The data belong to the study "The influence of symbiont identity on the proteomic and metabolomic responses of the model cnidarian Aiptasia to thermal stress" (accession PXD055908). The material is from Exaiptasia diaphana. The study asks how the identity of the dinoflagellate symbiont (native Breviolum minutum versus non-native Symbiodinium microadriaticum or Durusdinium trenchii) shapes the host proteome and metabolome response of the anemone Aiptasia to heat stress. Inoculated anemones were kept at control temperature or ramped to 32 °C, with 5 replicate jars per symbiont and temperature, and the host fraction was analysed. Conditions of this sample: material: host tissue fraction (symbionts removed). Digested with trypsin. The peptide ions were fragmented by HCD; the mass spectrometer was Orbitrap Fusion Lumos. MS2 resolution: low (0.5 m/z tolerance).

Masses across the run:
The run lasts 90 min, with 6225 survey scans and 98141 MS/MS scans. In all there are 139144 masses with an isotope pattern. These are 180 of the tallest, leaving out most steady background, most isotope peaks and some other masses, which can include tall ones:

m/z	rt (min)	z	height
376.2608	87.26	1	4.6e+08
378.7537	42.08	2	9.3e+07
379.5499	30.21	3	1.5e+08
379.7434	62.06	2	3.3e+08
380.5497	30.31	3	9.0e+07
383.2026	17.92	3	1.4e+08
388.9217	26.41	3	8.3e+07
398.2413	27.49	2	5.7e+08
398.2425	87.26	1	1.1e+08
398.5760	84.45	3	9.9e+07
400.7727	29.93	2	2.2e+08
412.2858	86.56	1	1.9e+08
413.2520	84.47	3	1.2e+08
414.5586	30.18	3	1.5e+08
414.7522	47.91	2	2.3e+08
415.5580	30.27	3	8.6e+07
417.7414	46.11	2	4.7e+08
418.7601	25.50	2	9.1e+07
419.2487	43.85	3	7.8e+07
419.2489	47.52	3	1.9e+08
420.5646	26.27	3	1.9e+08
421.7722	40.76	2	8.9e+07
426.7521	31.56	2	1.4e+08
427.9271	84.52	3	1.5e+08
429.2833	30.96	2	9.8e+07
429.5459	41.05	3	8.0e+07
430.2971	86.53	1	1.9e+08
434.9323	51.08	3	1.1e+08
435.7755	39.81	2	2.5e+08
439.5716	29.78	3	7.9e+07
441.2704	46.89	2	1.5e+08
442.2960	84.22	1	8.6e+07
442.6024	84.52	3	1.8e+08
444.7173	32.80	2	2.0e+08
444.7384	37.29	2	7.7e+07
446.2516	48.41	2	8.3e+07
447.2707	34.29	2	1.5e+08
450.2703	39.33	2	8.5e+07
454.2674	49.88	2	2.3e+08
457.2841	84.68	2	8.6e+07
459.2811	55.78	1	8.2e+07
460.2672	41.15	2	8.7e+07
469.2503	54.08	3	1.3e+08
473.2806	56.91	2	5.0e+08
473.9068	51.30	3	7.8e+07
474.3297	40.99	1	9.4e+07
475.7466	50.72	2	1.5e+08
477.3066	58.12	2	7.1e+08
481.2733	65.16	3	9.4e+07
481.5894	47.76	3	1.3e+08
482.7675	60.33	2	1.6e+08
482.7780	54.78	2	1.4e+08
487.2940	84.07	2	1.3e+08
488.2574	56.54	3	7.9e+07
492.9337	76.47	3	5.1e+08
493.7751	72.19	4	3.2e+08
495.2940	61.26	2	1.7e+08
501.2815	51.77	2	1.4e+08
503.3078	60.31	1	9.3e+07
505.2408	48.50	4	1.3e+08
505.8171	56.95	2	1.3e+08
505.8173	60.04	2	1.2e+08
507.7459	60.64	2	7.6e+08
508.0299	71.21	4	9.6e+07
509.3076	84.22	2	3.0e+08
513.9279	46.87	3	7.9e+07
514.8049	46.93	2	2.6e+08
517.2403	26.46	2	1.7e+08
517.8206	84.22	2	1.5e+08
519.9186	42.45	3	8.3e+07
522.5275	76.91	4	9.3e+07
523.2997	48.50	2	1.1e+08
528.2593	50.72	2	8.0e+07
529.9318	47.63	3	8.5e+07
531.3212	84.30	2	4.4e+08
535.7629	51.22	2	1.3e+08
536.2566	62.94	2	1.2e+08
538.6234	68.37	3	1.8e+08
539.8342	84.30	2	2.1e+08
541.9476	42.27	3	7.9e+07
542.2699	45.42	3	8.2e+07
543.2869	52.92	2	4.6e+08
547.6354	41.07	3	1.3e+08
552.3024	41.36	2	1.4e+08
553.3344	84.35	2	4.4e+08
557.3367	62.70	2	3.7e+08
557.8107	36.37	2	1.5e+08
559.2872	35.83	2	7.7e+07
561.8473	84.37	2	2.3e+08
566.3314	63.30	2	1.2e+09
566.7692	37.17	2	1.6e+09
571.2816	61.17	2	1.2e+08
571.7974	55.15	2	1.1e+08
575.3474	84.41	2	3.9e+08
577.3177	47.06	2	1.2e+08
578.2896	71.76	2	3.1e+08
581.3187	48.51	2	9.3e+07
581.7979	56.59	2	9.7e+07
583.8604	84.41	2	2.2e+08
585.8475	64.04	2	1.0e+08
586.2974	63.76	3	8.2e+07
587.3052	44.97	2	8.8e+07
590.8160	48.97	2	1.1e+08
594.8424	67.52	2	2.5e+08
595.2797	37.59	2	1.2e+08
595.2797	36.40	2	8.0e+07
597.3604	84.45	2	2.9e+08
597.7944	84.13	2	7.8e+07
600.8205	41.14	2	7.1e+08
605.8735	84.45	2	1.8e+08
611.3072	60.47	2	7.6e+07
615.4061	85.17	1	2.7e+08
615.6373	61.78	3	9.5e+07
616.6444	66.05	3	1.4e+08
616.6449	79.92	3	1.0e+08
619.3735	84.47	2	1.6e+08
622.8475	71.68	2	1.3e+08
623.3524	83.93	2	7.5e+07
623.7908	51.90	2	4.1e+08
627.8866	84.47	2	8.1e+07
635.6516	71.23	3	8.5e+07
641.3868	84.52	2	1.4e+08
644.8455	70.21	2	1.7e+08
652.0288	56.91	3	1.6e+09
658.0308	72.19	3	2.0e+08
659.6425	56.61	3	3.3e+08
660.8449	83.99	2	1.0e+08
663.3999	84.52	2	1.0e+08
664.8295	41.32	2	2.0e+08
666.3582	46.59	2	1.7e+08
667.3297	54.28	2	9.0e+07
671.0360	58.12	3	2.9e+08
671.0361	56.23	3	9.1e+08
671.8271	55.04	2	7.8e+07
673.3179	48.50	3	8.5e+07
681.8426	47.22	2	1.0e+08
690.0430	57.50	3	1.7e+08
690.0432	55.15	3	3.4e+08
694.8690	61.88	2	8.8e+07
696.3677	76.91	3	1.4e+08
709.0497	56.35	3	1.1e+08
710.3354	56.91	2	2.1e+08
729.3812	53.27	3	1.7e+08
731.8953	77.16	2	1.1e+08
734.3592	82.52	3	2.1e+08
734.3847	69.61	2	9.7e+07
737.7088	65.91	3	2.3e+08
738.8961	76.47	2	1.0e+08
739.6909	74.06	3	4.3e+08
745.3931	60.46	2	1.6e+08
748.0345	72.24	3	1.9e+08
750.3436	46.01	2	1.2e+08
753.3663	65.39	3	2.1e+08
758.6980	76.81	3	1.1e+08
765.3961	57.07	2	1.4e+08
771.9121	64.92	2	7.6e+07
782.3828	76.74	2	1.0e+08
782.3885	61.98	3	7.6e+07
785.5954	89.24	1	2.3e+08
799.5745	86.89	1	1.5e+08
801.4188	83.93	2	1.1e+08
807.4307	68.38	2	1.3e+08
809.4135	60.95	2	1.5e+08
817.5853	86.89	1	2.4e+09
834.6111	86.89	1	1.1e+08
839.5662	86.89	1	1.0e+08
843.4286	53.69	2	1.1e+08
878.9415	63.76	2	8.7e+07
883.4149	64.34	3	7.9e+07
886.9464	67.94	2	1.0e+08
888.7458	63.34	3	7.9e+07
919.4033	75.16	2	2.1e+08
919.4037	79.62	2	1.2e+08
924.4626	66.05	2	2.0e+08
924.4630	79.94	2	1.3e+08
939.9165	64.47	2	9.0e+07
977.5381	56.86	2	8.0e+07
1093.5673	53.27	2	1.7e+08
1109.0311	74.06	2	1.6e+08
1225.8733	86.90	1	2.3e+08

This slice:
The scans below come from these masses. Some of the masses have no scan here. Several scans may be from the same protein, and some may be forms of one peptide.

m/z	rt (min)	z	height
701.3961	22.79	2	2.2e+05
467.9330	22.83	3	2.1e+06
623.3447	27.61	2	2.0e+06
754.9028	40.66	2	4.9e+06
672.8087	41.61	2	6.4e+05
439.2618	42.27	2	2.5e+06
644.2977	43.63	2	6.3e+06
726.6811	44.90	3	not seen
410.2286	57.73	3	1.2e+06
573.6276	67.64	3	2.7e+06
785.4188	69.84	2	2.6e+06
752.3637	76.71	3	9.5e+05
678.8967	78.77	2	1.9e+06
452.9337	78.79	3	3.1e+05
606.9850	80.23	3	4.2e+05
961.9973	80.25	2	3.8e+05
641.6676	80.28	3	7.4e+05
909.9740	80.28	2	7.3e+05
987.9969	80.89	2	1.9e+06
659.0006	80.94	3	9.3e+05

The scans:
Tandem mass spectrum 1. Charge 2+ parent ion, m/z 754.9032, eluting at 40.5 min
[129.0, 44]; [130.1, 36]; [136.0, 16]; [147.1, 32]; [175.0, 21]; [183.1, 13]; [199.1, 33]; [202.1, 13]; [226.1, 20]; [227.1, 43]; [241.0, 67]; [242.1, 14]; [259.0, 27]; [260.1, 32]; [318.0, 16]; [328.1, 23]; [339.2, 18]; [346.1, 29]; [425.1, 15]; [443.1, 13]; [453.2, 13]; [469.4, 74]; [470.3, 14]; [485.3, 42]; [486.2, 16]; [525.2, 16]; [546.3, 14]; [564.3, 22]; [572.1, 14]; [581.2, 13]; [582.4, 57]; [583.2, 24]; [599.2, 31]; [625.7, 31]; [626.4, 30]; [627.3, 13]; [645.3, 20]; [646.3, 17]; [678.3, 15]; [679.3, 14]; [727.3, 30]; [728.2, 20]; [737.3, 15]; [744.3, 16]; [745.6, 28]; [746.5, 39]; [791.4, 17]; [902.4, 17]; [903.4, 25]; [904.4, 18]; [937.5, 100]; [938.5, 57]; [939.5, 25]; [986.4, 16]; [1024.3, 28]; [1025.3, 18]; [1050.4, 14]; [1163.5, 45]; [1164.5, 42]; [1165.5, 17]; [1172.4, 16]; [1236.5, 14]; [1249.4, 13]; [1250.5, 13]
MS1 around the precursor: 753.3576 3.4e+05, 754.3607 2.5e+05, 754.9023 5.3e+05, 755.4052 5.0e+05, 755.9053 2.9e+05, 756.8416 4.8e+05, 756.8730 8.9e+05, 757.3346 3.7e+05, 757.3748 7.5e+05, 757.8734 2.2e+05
Peaks accounted for: y1 (147.1) | y2 (260.1) | y4 (485.3) | y5 (599.2) | y6 (727.3) | y8 (937.5) | y8 2+ (469.4) | y10 (1163.5) | y10 2+ (582.4) | y11 (1250.5) | b2 (259.0) | b3 (346.1) | b4 (443.1) | b5 (572.1) | b9 (1024.3) | b11 (1249.4) | y1-H2O (129.0) | y5-H2O (581.2) | b2-H2O (241.0) | b3-H2O (328.1) | b4-H2O (425.1) | a3 (318.0) | y11 2+ or b11 2+ (625.7) | y4 13C (486.2) | y8 13C (938.5) | b9 13C (1025.3) | y10 13C (1164.5)
Candidate peptides:
#1 (ac)-SESPEPIKNPQIK	high, 99%
Source protein: Aldehyde dehydrogenase domain-containing protein (A0A913WTF7)

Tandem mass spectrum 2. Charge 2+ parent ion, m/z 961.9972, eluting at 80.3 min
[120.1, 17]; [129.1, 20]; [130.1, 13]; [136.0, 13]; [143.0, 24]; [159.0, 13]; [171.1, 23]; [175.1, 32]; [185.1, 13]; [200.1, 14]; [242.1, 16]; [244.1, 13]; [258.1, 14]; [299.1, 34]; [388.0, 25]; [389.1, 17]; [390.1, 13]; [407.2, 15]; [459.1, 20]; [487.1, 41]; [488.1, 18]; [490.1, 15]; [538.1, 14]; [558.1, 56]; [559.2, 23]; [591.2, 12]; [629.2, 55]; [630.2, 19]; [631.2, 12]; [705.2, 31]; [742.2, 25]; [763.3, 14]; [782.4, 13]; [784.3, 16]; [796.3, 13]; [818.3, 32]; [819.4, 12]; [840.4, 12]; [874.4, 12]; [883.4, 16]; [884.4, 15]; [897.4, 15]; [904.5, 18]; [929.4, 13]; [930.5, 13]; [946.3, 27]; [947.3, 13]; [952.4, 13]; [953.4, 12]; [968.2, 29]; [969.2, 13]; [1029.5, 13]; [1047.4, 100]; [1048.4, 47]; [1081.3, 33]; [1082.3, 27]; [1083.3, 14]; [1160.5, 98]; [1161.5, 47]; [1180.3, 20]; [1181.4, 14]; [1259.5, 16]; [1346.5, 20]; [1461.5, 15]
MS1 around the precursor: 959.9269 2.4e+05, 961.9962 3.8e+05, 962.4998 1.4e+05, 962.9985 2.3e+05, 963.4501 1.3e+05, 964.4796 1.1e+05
Peaks accounted for: y1 (175.1) | y4 (490.1) | y5 (591.2) | y6 (705.2) | y7 (818.3) | y8 (946.3) | y9 (1047.4) | y10 (1160.5) | y11 (1259.5) | y12 (1346.5) | y13 (1461.5) | b2 (171.1) | b3 (299.1) | b7 (763.3) | y8-NH3 (929.4) | y9-H2O (1029.5) | a2 (143.0) | imm(Y) (136.0) | y7 13C (819.4) | y8 13C (947.3) | y9 13C (1048.4) | y10 13C (1161.5)
Candidate peptides:
#1 GLQYDSVITQLNTSLDR	high, 99%
Source protein: NADP-dependent oxidoreductase domain-containing protein (A0A913Y5K4)

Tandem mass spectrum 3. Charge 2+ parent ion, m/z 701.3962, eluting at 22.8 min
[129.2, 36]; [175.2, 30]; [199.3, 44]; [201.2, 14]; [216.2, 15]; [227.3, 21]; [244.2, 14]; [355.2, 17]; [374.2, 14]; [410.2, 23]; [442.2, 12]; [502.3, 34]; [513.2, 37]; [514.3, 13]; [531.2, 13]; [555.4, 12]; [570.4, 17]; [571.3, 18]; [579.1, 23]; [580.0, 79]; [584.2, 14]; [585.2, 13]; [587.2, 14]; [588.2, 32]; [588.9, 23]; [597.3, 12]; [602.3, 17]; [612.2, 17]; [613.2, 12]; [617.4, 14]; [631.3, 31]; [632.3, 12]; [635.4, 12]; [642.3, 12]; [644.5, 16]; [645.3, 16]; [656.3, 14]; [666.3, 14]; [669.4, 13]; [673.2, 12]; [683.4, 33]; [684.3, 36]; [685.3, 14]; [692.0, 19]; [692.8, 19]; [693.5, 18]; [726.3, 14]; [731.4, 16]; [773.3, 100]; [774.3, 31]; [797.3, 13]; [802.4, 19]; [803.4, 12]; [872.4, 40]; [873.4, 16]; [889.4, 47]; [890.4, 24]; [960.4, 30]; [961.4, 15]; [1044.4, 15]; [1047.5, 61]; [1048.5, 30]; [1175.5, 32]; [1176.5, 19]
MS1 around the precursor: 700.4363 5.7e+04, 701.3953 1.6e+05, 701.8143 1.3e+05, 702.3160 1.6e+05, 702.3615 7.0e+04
Peaks accounted for: y1 (175.2) | y5 (617.4) | y6 (731.4) | y7 (802.4) | y8 (889.4) | y9 (960.4) | y10 (1047.5) | y11 (1175.5) | y11 2+ (588.2) | b3 (355.2) | b4 (442.2) | b5 (513.2) | b9 (872.4) | b5 13C (514.3) | y7 13C (803.4) | b9 13C (873.4) | y8 13C (890.4) | y9 13C (961.4) | y10 13C (1048.5) | y11 13C (1176.5)
Candidate peptides:
#1 LIQSASANSNLKR	high, 99%
Source protein: Aldehyde dehydrogenase domain-containing protein (A0A913WTF7)

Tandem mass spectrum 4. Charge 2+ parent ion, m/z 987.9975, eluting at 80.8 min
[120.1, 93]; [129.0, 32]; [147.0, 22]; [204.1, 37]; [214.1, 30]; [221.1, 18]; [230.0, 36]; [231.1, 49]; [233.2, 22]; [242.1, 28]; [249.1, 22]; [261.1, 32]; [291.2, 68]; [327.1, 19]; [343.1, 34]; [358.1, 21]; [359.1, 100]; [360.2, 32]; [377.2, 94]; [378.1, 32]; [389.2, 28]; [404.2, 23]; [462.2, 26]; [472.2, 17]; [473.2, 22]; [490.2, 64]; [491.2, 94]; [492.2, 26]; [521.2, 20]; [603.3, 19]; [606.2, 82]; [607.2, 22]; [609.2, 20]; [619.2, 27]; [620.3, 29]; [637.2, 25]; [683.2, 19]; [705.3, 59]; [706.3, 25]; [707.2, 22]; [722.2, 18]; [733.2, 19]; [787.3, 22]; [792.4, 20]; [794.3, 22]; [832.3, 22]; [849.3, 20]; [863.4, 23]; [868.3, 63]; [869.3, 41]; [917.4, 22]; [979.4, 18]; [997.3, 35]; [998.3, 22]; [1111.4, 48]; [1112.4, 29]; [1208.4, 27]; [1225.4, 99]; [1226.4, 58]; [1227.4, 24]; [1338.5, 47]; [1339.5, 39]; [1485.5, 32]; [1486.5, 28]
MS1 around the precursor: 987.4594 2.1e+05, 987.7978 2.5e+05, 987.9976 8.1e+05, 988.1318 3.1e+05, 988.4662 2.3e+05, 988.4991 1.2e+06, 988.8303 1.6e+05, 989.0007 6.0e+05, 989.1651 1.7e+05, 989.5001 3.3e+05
Peaks accounted for: y1 (147.0) | y2 (204.1) | y3 (291.2) | y4 (404.2) | y5 (491.2) | y6 (606.2) | y7 (705.3) | y8 (868.3) | y9 (997.3) | y10 (1111.4) | y11 (1225.4) | y12 (1338.5) | y13 (1485.5) | b2 (249.1) | b3 (377.2) | b4 (490.2) | b5 (637.2) | y1-H2O (129.0) | y11-NH3 (1208.4) | b2-H2O (231.1) | b3-H2O (359.1) | b4-H2O (472.2) | b5-H2O (619.2) | b5-NH3 (620.3) | b6-NH3 (733.2) | a2 (221.1) | a4 (462.2) | a5 (609.2) | a6 (722.2) | b4-NH3 or y5-H2O (473.2) | b3-H2O 13C (360.2) | b3 13C (378.1) | y5 13C (492.2) | y6 13C (607.2) | y7 13C (706.3) | y8 13C (869.3) | y9 13C (998.3) | y10 13C (1112.4) | y11 13C (1226.4) | y12 13C (1339.5) | y13 13C (1486.5)
Candidate peptides:
#1 FTQLFINNEYVDSLSGK	high, 99%
Source protein: Aldehyde dehydrogenase domain-containing protein (A0A913WTF7)

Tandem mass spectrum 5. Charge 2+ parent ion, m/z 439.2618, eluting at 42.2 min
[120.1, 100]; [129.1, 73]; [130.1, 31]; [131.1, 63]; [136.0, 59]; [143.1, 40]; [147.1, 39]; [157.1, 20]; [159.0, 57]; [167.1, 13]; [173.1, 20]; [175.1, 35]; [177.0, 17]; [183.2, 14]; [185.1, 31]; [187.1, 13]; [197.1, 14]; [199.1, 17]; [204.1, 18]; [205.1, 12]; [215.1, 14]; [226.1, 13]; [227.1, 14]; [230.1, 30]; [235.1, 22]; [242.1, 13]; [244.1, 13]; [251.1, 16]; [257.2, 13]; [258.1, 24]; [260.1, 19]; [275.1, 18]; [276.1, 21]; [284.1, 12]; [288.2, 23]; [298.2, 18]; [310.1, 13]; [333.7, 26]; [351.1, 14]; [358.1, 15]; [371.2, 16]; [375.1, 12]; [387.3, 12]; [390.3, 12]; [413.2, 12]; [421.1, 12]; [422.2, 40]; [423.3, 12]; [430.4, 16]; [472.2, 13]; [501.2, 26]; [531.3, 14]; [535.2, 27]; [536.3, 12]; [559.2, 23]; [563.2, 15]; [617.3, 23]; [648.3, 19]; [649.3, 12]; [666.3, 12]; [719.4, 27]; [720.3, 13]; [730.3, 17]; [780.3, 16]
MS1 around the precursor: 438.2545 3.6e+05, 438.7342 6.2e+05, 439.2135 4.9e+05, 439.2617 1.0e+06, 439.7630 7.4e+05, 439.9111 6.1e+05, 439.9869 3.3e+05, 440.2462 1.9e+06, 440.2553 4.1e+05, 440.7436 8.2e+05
Peaks accounted for: y1 (147.1) | y2 (260.1) | y5 (535.2) | y6 (648.3) | y7 (719.4) | b1 (159.0) | b2 (230.1) | y1-H2O (129.1) | y2-H2O (242.1) | b4-H2O (472.2) | a1 (131.1) | precursor-H2O 2+ (430.4) | imm(F) (120.1) | y5 13C (536.3) | y7 13C (720.3)
Candidate peptides:
#1 (cam)-TALFAGLK	fairly high, 85%
#2 something else	very low, 15%
Source protein: NACHT domain-containing protein (A0A913YX02)

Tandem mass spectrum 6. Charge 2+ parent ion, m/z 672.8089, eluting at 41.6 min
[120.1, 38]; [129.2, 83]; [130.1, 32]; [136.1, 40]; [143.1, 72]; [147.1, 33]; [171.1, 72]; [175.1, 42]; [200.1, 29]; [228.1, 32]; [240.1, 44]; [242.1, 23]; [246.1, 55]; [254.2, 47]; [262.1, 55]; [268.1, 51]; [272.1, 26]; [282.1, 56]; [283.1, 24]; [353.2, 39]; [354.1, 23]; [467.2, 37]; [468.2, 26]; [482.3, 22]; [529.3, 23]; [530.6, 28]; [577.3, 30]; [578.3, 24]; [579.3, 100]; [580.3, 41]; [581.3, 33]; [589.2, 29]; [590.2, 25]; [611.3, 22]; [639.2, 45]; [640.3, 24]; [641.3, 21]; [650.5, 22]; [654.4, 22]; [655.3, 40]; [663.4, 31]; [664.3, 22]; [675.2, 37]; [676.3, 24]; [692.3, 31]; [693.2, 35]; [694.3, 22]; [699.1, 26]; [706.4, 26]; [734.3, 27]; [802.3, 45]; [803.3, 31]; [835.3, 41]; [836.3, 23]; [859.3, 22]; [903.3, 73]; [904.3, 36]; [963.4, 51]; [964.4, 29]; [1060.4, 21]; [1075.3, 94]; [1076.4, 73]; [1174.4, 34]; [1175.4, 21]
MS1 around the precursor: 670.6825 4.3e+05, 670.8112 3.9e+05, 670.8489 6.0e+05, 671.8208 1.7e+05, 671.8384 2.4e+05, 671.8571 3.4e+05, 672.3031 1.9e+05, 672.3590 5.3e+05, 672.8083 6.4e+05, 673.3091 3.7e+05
Peaks accounted for: y1 (175.1) | y2 (246.1) | y5 (639.2) | y6 (802.3) | y7 (903.3) | y8 (1075.3) | y9 (1174.4) | b2 (171.1) | b6 (706.4) | y2-H2O (228.1) | y8-H2O 2+ (529.3) | a2 (143.1) | a3 (242.1) | imm(Y) (136.1) | y5 13C (640.3) | y7 13C (904.3) | y8 13C (1076.4) | y9 13C (1175.4)
Candidate peptides:
#1 VAVD(cam)TYYDDAR	fairly high, 90%
Source protein: UPAR/Ly6 domain-containing protein (A0A913X4Q8)

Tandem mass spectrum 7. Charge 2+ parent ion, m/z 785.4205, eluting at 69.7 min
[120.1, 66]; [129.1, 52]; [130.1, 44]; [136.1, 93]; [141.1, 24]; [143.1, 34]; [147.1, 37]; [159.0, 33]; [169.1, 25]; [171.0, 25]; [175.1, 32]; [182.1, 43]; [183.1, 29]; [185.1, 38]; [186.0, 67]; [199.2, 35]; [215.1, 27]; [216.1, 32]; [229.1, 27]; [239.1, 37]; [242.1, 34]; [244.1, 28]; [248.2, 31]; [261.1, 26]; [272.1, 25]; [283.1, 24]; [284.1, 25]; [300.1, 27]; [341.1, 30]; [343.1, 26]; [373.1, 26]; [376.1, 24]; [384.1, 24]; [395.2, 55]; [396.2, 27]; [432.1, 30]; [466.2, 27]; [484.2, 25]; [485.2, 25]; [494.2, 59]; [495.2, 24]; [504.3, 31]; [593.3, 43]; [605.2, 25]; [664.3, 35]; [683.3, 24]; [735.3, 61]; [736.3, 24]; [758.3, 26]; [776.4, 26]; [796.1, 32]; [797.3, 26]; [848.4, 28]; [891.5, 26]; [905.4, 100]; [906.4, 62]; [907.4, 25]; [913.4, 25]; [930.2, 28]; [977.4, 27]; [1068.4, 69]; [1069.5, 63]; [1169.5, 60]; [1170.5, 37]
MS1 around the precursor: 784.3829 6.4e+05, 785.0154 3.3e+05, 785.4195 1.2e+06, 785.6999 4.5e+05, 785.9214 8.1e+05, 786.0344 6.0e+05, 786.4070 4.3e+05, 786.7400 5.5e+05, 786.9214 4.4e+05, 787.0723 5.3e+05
Peaks accounted for: y1 (147.1) | y2 (248.2) | y3 (395.2) | y4 (494.2) | y5 (593.3) | y6 (664.3) | y7 (735.3) | y8 (848.4) | y9 (905.4) | y10 (1068.4) | y11 (1169.5) | b2 (186.0) | b3 (300.1) | b10 (977.4) | y1-H2O (129.1) | b2-NH3 (169.1) | b3-NH3 (283.1) | b4-NH3 (384.1) | b5-H2O (484.2) | b5-NH3 (485.2) | a3 (272.1) | a4 (373.1) | precursor-H2O 2+ (776.4) | imm(F) (120.1) | imm(Y) (136.1) | y4 13C (495.2) | y7 13C (736.3) | y11 13C (1170.5)
Candidate peptides:
#1 ANNTTYGLAAVVFTK	high, 99%
Source protein: Aldehyde dehydrogenase domain-containing protein (A0A913WTF7)

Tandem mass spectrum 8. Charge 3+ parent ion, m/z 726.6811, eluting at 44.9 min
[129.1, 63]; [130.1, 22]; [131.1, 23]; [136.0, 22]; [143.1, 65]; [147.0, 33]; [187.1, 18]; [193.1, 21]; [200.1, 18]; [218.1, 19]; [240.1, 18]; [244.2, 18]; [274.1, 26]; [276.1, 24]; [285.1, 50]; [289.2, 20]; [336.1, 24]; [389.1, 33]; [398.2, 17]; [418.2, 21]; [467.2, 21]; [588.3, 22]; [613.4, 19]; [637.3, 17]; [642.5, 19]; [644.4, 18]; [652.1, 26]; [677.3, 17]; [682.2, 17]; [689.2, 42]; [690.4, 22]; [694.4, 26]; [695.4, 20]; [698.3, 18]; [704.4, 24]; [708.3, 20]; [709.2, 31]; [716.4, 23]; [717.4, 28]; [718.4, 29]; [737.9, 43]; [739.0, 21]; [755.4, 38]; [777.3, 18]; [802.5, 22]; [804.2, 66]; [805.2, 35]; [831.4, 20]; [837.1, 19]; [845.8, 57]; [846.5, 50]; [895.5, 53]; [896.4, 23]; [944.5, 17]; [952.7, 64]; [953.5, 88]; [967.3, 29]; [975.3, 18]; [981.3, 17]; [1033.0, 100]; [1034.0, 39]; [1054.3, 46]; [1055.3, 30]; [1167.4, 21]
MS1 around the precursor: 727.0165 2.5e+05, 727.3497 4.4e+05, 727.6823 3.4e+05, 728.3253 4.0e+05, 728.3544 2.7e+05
Peaks accounted for: y1 (147.0) | y2 (218.1) | y3 (289.2) | y4 (418.2) | y6 (588.3) | y7 (716.4) | y12 2+ (652.1) | y13 2+ (709.2) | y14 2+ (737.9) | y15 2+ (802.5) | y16 2+ (845.8) | y17 2+ (895.5) | y18 2+ (952.7) | y19 2+ (1033.0) | y19 3+ (689.2) | b2 (274.1) | b3 (389.1) | b6 (704.4) | b18 2+ (981.3) | y1-H2O (129.1) | y2-H2O (200.1) | y8 or b15 2+ (831.4)
Candidate peptides:
#1 IC(cam)DVSEGDKEDVDKAVEAAK	high, 99%
Source protein: Aldehyde dehydrogenase domain-containing protein (A0A913WTF7)

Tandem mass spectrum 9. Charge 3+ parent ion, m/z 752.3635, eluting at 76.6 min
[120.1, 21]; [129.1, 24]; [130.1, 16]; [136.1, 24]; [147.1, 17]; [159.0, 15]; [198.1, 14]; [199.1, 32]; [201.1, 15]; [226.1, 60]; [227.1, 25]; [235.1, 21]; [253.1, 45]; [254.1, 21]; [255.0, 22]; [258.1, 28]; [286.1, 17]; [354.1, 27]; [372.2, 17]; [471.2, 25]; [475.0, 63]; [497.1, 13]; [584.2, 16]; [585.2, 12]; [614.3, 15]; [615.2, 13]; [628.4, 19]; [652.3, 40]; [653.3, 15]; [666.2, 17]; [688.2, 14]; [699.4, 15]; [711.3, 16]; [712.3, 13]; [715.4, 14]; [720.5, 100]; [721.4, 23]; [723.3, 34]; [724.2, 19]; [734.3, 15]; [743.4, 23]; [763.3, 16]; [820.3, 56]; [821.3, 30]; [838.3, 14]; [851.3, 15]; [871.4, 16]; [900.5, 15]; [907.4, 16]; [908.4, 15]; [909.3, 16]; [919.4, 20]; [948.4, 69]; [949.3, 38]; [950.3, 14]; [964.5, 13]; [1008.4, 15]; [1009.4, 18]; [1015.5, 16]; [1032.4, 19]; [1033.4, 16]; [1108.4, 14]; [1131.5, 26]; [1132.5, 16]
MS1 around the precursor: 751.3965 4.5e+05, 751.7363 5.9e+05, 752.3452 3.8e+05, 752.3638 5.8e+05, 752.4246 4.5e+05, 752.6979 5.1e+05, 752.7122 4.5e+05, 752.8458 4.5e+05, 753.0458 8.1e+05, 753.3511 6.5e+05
Peaks accounted for: y1 (147.1) | y6 (652.3) | y7 (723.3) | y8 (851.3) | y9 (948.4) | y9 2+ (475.0) | b6 (614.3) | b10 (1108.4) | b5-H2O (497.1) | b7-NH3 (711.3) | b2 or y1-H2O (129.1) | b8-NH3 or y17 2+ (871.4) | imm(F) (120.1) | imm(Y) (136.1) | imm(W) (159.0) | y6 13C (653.3) | y7 13C (724.2) | y9 13C (949.3)
Candidate peptides:
#1 AGTVWVNC(cam)YGAGAPQAPFGGFK	fairly high, 90%
Source protein: Aldehyde dehydrogenase domain-containing protein (A0A913WTF7)

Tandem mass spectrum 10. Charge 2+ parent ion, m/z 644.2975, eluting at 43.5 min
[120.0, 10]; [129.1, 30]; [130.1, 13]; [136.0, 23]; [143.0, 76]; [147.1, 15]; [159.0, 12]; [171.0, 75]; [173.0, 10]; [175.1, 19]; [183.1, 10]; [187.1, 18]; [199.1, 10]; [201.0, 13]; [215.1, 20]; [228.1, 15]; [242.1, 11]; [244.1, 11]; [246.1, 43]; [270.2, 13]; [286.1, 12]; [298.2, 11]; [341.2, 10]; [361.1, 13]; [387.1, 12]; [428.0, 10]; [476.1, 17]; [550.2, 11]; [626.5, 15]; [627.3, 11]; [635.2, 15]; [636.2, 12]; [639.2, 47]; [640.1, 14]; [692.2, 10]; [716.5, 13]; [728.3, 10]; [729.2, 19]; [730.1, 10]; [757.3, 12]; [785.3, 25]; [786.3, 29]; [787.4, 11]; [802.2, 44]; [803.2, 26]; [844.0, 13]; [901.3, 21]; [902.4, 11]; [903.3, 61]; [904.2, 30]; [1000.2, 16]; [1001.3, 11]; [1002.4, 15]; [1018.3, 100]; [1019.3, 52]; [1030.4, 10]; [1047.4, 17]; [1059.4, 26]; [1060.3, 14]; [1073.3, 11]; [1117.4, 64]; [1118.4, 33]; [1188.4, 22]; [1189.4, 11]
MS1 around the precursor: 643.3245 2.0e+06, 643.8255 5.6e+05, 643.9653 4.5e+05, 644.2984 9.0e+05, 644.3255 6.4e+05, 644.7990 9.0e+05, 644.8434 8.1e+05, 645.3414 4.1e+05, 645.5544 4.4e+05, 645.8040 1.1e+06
Against scan 6, this peptide measures about 57.02 Da lighter. Shared peaks include that scan's b2, y1, y2, y5, y6 and y7. Shifted by that mass: that scan's y8 to 1018.3, y9 to 1117.4.
Peaks accounted for: y1 (175.1) | y2 (246.1) | y3 (361.1) | y4 (476.1) | y5 (639.2) | y6 (802.2) | y7 (903.3) | y8 (1018.3) | y9 (1117.4) | y10 (1188.4) | b2 (171.0) | b3 (270.2) | y2-H2O (228.1) | y6-NH3 (785.3) | a2 (143.0) | a3 (242.1) | precursor-H2O 2+ (635.2) | imm(Y) (136.0) | y5 13C (640.1) | y6 13C (803.2) | y7 13C (904.2) | y8 13C (1019.3) | y9 13C (1118.4) | y10 13C (1189.4)
Candidate peptides:
#1 VAVDTYYDDAR	high, 99%
Source protein: UPAR/Ly6 domain-containing protein (A0A913X4Q8)

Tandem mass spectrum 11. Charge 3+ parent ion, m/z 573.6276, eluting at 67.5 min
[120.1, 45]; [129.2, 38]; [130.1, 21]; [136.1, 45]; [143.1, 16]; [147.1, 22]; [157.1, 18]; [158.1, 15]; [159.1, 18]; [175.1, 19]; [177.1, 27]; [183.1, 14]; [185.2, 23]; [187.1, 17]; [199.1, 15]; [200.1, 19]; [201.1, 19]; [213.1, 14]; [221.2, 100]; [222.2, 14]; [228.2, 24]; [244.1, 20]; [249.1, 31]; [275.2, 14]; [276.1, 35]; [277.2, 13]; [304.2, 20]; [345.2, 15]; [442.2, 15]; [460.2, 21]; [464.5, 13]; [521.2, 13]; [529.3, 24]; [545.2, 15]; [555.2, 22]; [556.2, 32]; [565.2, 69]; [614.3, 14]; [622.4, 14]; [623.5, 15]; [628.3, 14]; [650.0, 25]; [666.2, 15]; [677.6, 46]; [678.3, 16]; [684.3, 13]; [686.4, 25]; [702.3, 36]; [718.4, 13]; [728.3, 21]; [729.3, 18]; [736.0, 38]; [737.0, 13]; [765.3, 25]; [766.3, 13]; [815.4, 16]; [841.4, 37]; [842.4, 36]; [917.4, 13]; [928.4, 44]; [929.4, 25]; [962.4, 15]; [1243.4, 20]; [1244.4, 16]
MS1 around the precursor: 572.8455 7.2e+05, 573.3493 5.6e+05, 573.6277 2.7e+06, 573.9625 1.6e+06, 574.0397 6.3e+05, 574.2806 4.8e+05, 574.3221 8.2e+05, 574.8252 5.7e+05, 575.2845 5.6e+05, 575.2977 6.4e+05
Peaks accounted for: y1 (147.1) | y2 (275.2) | y6 (765.3) | y7 (928.4) | y9 2+ (565.2) | y10 (1243.4) | y10 2+ (622.4) | y11 2+ (686.4) | y12 2+ (736.0) | b2 (249.1) | y1-H2O (129.2) | a2 (221.2) | y4 or y8 2+ (521.2) | imm(F) (120.1) | imm(Y) (136.1) | y6 13C (766.3) | y7 13C (929.4) | y10 13C (1244.4)
Candidate peptides:
#1 TFVQDSIYDEFVKK	high, 99%
Source protein: Aldehyde dehydrogenase domain-containing protein (A0A913WTF7)

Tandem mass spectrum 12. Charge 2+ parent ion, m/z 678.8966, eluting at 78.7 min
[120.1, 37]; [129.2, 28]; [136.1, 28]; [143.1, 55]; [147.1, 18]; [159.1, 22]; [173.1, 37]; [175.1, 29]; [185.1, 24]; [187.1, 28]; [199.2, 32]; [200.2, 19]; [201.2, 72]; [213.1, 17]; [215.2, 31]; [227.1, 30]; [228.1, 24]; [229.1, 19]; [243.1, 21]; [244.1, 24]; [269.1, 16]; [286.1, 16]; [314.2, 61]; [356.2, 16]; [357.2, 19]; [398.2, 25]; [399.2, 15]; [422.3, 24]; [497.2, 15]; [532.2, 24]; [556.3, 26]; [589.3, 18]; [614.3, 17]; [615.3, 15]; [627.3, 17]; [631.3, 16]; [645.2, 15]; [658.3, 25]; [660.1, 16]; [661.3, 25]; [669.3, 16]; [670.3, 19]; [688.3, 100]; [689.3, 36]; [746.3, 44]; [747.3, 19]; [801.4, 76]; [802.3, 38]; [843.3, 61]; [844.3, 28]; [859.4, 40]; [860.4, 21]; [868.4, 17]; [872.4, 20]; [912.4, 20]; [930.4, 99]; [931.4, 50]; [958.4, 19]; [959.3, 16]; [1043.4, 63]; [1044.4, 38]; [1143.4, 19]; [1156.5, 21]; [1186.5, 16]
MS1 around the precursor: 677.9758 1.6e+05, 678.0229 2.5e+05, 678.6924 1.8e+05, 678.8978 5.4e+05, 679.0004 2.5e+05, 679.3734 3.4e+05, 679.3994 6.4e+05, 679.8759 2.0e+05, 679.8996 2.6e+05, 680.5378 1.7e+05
Peaks accounted for: y1 (175.1) | y5 (631.3) | y6 (688.3) | y7 (801.4) | y8 (930.4) | y9 (1043.4) | y10 (1156.5) | b2 (201.2) | b3 (314.2) | b5 (556.3) | b6 (669.3) | y5-NH3 (614.3) | y8-H2O (912.4) | a2 (173.1) | a3 (286.1) | y6 13C (689.3) | y7 13C (802.3) | y8 13C (931.4) | y9 13C (1044.4)
Candidate peptides:
#1 SLLLEIGQNLTR	high, 99%
Source protein: Uncharacterized protein (A0A913X6P7)

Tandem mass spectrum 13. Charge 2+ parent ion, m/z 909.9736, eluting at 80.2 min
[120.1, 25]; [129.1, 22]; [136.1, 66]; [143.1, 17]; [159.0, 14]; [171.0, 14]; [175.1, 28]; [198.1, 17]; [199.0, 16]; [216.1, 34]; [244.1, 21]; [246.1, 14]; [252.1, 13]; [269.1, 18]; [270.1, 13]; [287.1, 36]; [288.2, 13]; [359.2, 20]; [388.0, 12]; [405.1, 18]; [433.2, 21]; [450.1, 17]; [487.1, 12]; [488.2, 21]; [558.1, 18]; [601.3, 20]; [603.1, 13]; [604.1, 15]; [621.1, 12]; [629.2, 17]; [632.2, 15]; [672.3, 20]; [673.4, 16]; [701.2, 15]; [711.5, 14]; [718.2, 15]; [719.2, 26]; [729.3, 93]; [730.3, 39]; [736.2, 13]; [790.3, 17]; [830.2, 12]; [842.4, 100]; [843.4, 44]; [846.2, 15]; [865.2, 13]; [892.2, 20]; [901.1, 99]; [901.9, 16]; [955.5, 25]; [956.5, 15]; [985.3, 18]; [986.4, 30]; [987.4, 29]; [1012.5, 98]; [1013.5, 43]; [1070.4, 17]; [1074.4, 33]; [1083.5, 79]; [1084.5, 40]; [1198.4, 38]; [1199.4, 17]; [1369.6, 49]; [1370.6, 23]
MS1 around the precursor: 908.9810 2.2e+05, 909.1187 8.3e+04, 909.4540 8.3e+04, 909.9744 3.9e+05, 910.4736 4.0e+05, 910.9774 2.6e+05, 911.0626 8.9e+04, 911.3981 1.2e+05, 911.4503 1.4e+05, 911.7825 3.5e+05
Peaks accounted for: y1 (175.1) | y2 (246.1) | y3 (359.2) | y4 (488.2) | y5 (601.3) | y6 (672.3) | y7 (729.3) | y8 (842.4) | y9 (955.5) | y10 (1012.5) | y11 (1083.5) | y12 (1198.4) | y14 (1369.6) | b2 (216.1) | b3 (287.1) | b4 (450.1) | b6 (621.1) | b7 (736.2) | b2-H2O (198.1) | b3-H2O (269.1) | b4-NH3 (433.2) | b6-H2O (603.1) | b6-NH3 (604.1) | b7-H2O (718.2) | b7-NH3 (719.2) | b8-NH3 (790.3) | b9-H2O (846.2) | precursor-H2O 2+ (901.1) | imm(Y) (136.1) | y7 13C (730.3) | y8 13C (843.4) | y9 13C (956.5) | y10 13C (1013.5) | y11 13C (1084.5) | y12 13C (1199.4) | y14 13C (1370.6)
Candidate peptides:
#1 QSAYGNDAGIIGALELAR	high, 99%
Source protein: fructokinase (A0A913XT76)

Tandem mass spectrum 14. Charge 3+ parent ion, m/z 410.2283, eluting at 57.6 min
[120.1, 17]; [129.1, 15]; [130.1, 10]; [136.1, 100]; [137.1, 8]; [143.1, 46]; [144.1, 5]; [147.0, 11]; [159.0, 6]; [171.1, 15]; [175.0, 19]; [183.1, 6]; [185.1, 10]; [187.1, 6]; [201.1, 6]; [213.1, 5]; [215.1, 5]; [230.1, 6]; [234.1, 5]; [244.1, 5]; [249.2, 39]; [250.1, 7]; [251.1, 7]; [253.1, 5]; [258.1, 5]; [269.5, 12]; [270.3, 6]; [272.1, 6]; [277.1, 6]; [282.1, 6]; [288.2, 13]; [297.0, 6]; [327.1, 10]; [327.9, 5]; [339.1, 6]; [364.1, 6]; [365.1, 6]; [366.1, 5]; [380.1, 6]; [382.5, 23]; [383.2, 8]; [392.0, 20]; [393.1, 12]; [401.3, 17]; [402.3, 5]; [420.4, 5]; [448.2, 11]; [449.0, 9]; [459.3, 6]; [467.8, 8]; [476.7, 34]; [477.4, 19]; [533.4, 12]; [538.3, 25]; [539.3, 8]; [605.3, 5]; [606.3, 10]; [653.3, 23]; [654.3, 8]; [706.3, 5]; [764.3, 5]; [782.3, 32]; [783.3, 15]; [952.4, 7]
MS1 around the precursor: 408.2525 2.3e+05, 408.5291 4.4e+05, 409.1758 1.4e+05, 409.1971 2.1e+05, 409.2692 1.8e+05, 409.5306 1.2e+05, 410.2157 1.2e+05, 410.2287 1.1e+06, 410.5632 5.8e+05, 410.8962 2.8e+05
Peaks accounted for: y1 (175.0) | y2 (288.2) | y3 (401.3) | y3 2+ (201.1) | y4 (538.3) | y5 (653.3) | y5 2+ (327.1) | y6 (782.3) | y6 2+ (392.0) | y7 2+ (448.2) | y8 (952.4) | y8 2+ (476.7) | y9 2+ (533.4) | b2 (277.1) | y8-H2O 2+ (467.8) | a2 (249.2) | imm(Y) (136.1) | y3 13C (402.3) | y4 13C (539.3) | y5 13C (654.3) | y6 13C (783.3)
Candidate peptides:
#1 YLGLEDHILR	high, 99%
Source protein: Uncharacterized protein (A0A913X6P7)

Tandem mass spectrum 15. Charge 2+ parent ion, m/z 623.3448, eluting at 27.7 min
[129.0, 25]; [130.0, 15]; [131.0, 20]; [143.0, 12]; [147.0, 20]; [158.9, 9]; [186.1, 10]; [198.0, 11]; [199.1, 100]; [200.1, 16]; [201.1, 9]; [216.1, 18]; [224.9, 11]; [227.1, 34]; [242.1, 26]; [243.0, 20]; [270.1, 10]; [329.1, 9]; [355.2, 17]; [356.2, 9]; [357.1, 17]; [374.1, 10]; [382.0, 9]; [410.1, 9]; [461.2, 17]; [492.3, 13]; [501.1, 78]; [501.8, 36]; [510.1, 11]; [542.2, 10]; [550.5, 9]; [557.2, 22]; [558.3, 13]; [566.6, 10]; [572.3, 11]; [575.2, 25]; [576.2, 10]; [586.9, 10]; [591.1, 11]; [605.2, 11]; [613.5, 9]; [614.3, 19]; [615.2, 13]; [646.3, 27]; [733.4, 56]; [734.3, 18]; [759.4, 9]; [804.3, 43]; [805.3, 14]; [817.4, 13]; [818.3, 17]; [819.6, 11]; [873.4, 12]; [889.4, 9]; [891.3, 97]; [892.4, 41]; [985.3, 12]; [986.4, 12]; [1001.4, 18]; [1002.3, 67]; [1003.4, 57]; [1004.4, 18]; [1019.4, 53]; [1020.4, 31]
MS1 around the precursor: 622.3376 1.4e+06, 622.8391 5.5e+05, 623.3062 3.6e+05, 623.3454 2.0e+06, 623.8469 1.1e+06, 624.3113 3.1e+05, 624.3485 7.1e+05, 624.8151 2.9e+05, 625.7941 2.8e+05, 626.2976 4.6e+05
Compared with scan 3, this peptide measures about 156.10 Da lighter. Shared peaks include scan 3's b3. Moved by the same mass: scan 3's y5 to 461.2 (y4 here), y6 to 575.2 (y5 here), y7 to 646.3 (y6 here), y8 to 733.4 (y7 here), y9 to 804.3 (y8 here).
Peaks accounted for: y1 (147.0) | y3 (374.1) | y4 (461.2) | y5 (575.2) | y6 (646.3) | y7 (733.4) | y8 (804.3) | y9 (891.3) | y10 (1019.4) | b2 (227.1) | b3 (355.2) | y1-H2O (129.0) | y2-H2O (242.1) | y5-H2O (557.2) | y9-H2O (873.4) | y10-H2O (1001.4) | a2 (199.1) | a6 (572.3) | precursor-H2O 2+ (614.3) | y5 13C (576.2) | y7 13C (734.3) | y8 13C (805.3) | y9 13C (892.4) | y10 13C (1020.4)
Candidate peptides:
#1 LIQSASANSNLK	high, 99%
Source protein: Aldehyde dehydrogenase domain-containing protein (A0A913WTF7)

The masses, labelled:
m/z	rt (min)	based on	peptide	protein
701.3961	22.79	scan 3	LIQSASANSNLKR	Aldehyde dehydrogenase domain-containing protein (A0A913WTF7)
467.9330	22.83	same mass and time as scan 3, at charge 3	LIQSASANSNLKR	Aldehyde dehydrogenase domain-containing protein (A0A913WTF7)
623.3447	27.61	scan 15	LIQSASANSNLK	Aldehyde dehydrogenase domain-containing protein (A0A913WTF7)
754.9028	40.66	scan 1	(ac)-SESPEPIKNPQIK	Aldehyde dehydrogenase domain-containing protein (A0A913WTF7)
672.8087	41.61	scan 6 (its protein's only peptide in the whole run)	VAVD(cam)TYYDDAR	UPAR/Ly6 domain-containing protein (A0A913X4Q8) (rests on one peptide)
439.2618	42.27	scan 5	(cam)-TALFAGLK	NACHT domain-containing protein (A0A913YX02)
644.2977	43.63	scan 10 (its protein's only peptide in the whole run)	VAVDTYYDDAR	UPAR/Ly6 domain-containing protein (A0A913X4Q8) (rests on one peptide)
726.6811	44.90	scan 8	IC(cam)DVSEGDKEDVDKAVEAAK	Aldehyde dehydrogenase domain-containing protein (A0A913WTF7)
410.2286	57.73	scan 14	YLGLEDHILR	Uncharacterized protein (A0A913X6P7)
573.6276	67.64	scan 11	TFVQDSIYDEFVKK	Aldehyde dehydrogenase domain-containing protein (A0A913WTF7)
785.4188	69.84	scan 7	ANNTTYGLAAVVFTK	Aldehyde dehydrogenase domain-containing protein (A0A913WTF7)
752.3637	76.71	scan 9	AGTVWVNC(cam)YGAGAPQAPFGGFK	Aldehyde dehydrogenase domain-containing protein (A0A913WTF7)
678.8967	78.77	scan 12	SLLLEIGQNLTR	Uncharacterized protein (A0A913X6P7)
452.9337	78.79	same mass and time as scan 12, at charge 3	SLLLEIGQNLTR	Uncharacterized protein (A0A913X6P7)
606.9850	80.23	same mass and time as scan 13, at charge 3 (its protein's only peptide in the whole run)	QSAYGNDAGIIGALELAR	fructokinase (A0A913XT76) (rests on one peptide)
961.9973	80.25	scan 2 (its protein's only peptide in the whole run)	GLQYDSVITQLNTSLDR	NADP-dependent oxidoreductase domain-containing protein (A0A913Y5K4) (rests on one peptide)
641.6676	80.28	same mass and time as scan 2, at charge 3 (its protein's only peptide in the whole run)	GLQYDSVITQLNTSLDR	NADP-dependent oxidoreductase domain-containing protein (A0A913Y5K4) (rests on one peptide)
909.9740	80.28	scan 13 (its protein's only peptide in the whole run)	QSAYGNDAGIIGALELAR	fructokinase (A0A913XT76) (rests on one peptide)
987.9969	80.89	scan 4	FTQLFINNEYVDSLSGK	Aldehyde dehydrogenase domain-containing protein (A0A913WTF7)
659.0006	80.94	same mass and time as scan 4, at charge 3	FTQLFINNEYVDSLSGK	Aldehyde dehydrogenase domain-containing protein (A0A913WTF7)

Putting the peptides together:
- Scans 1, 3, 4, 7, 8, 9, 11 and 15: 8 peptides of Aldehyde dehydrogenase domain-containing protein (A0A913WTF7). These scans cover residues 2-31, 44-63, 247-259, 303-316, 415-429 and 443-464 of its 495 residues.
- Scans 12 and 14: 2 peptides of Uncharacterized protein (A0A913X6P7). These scans cover residues 6-17 and 129-138 of its 541 residues.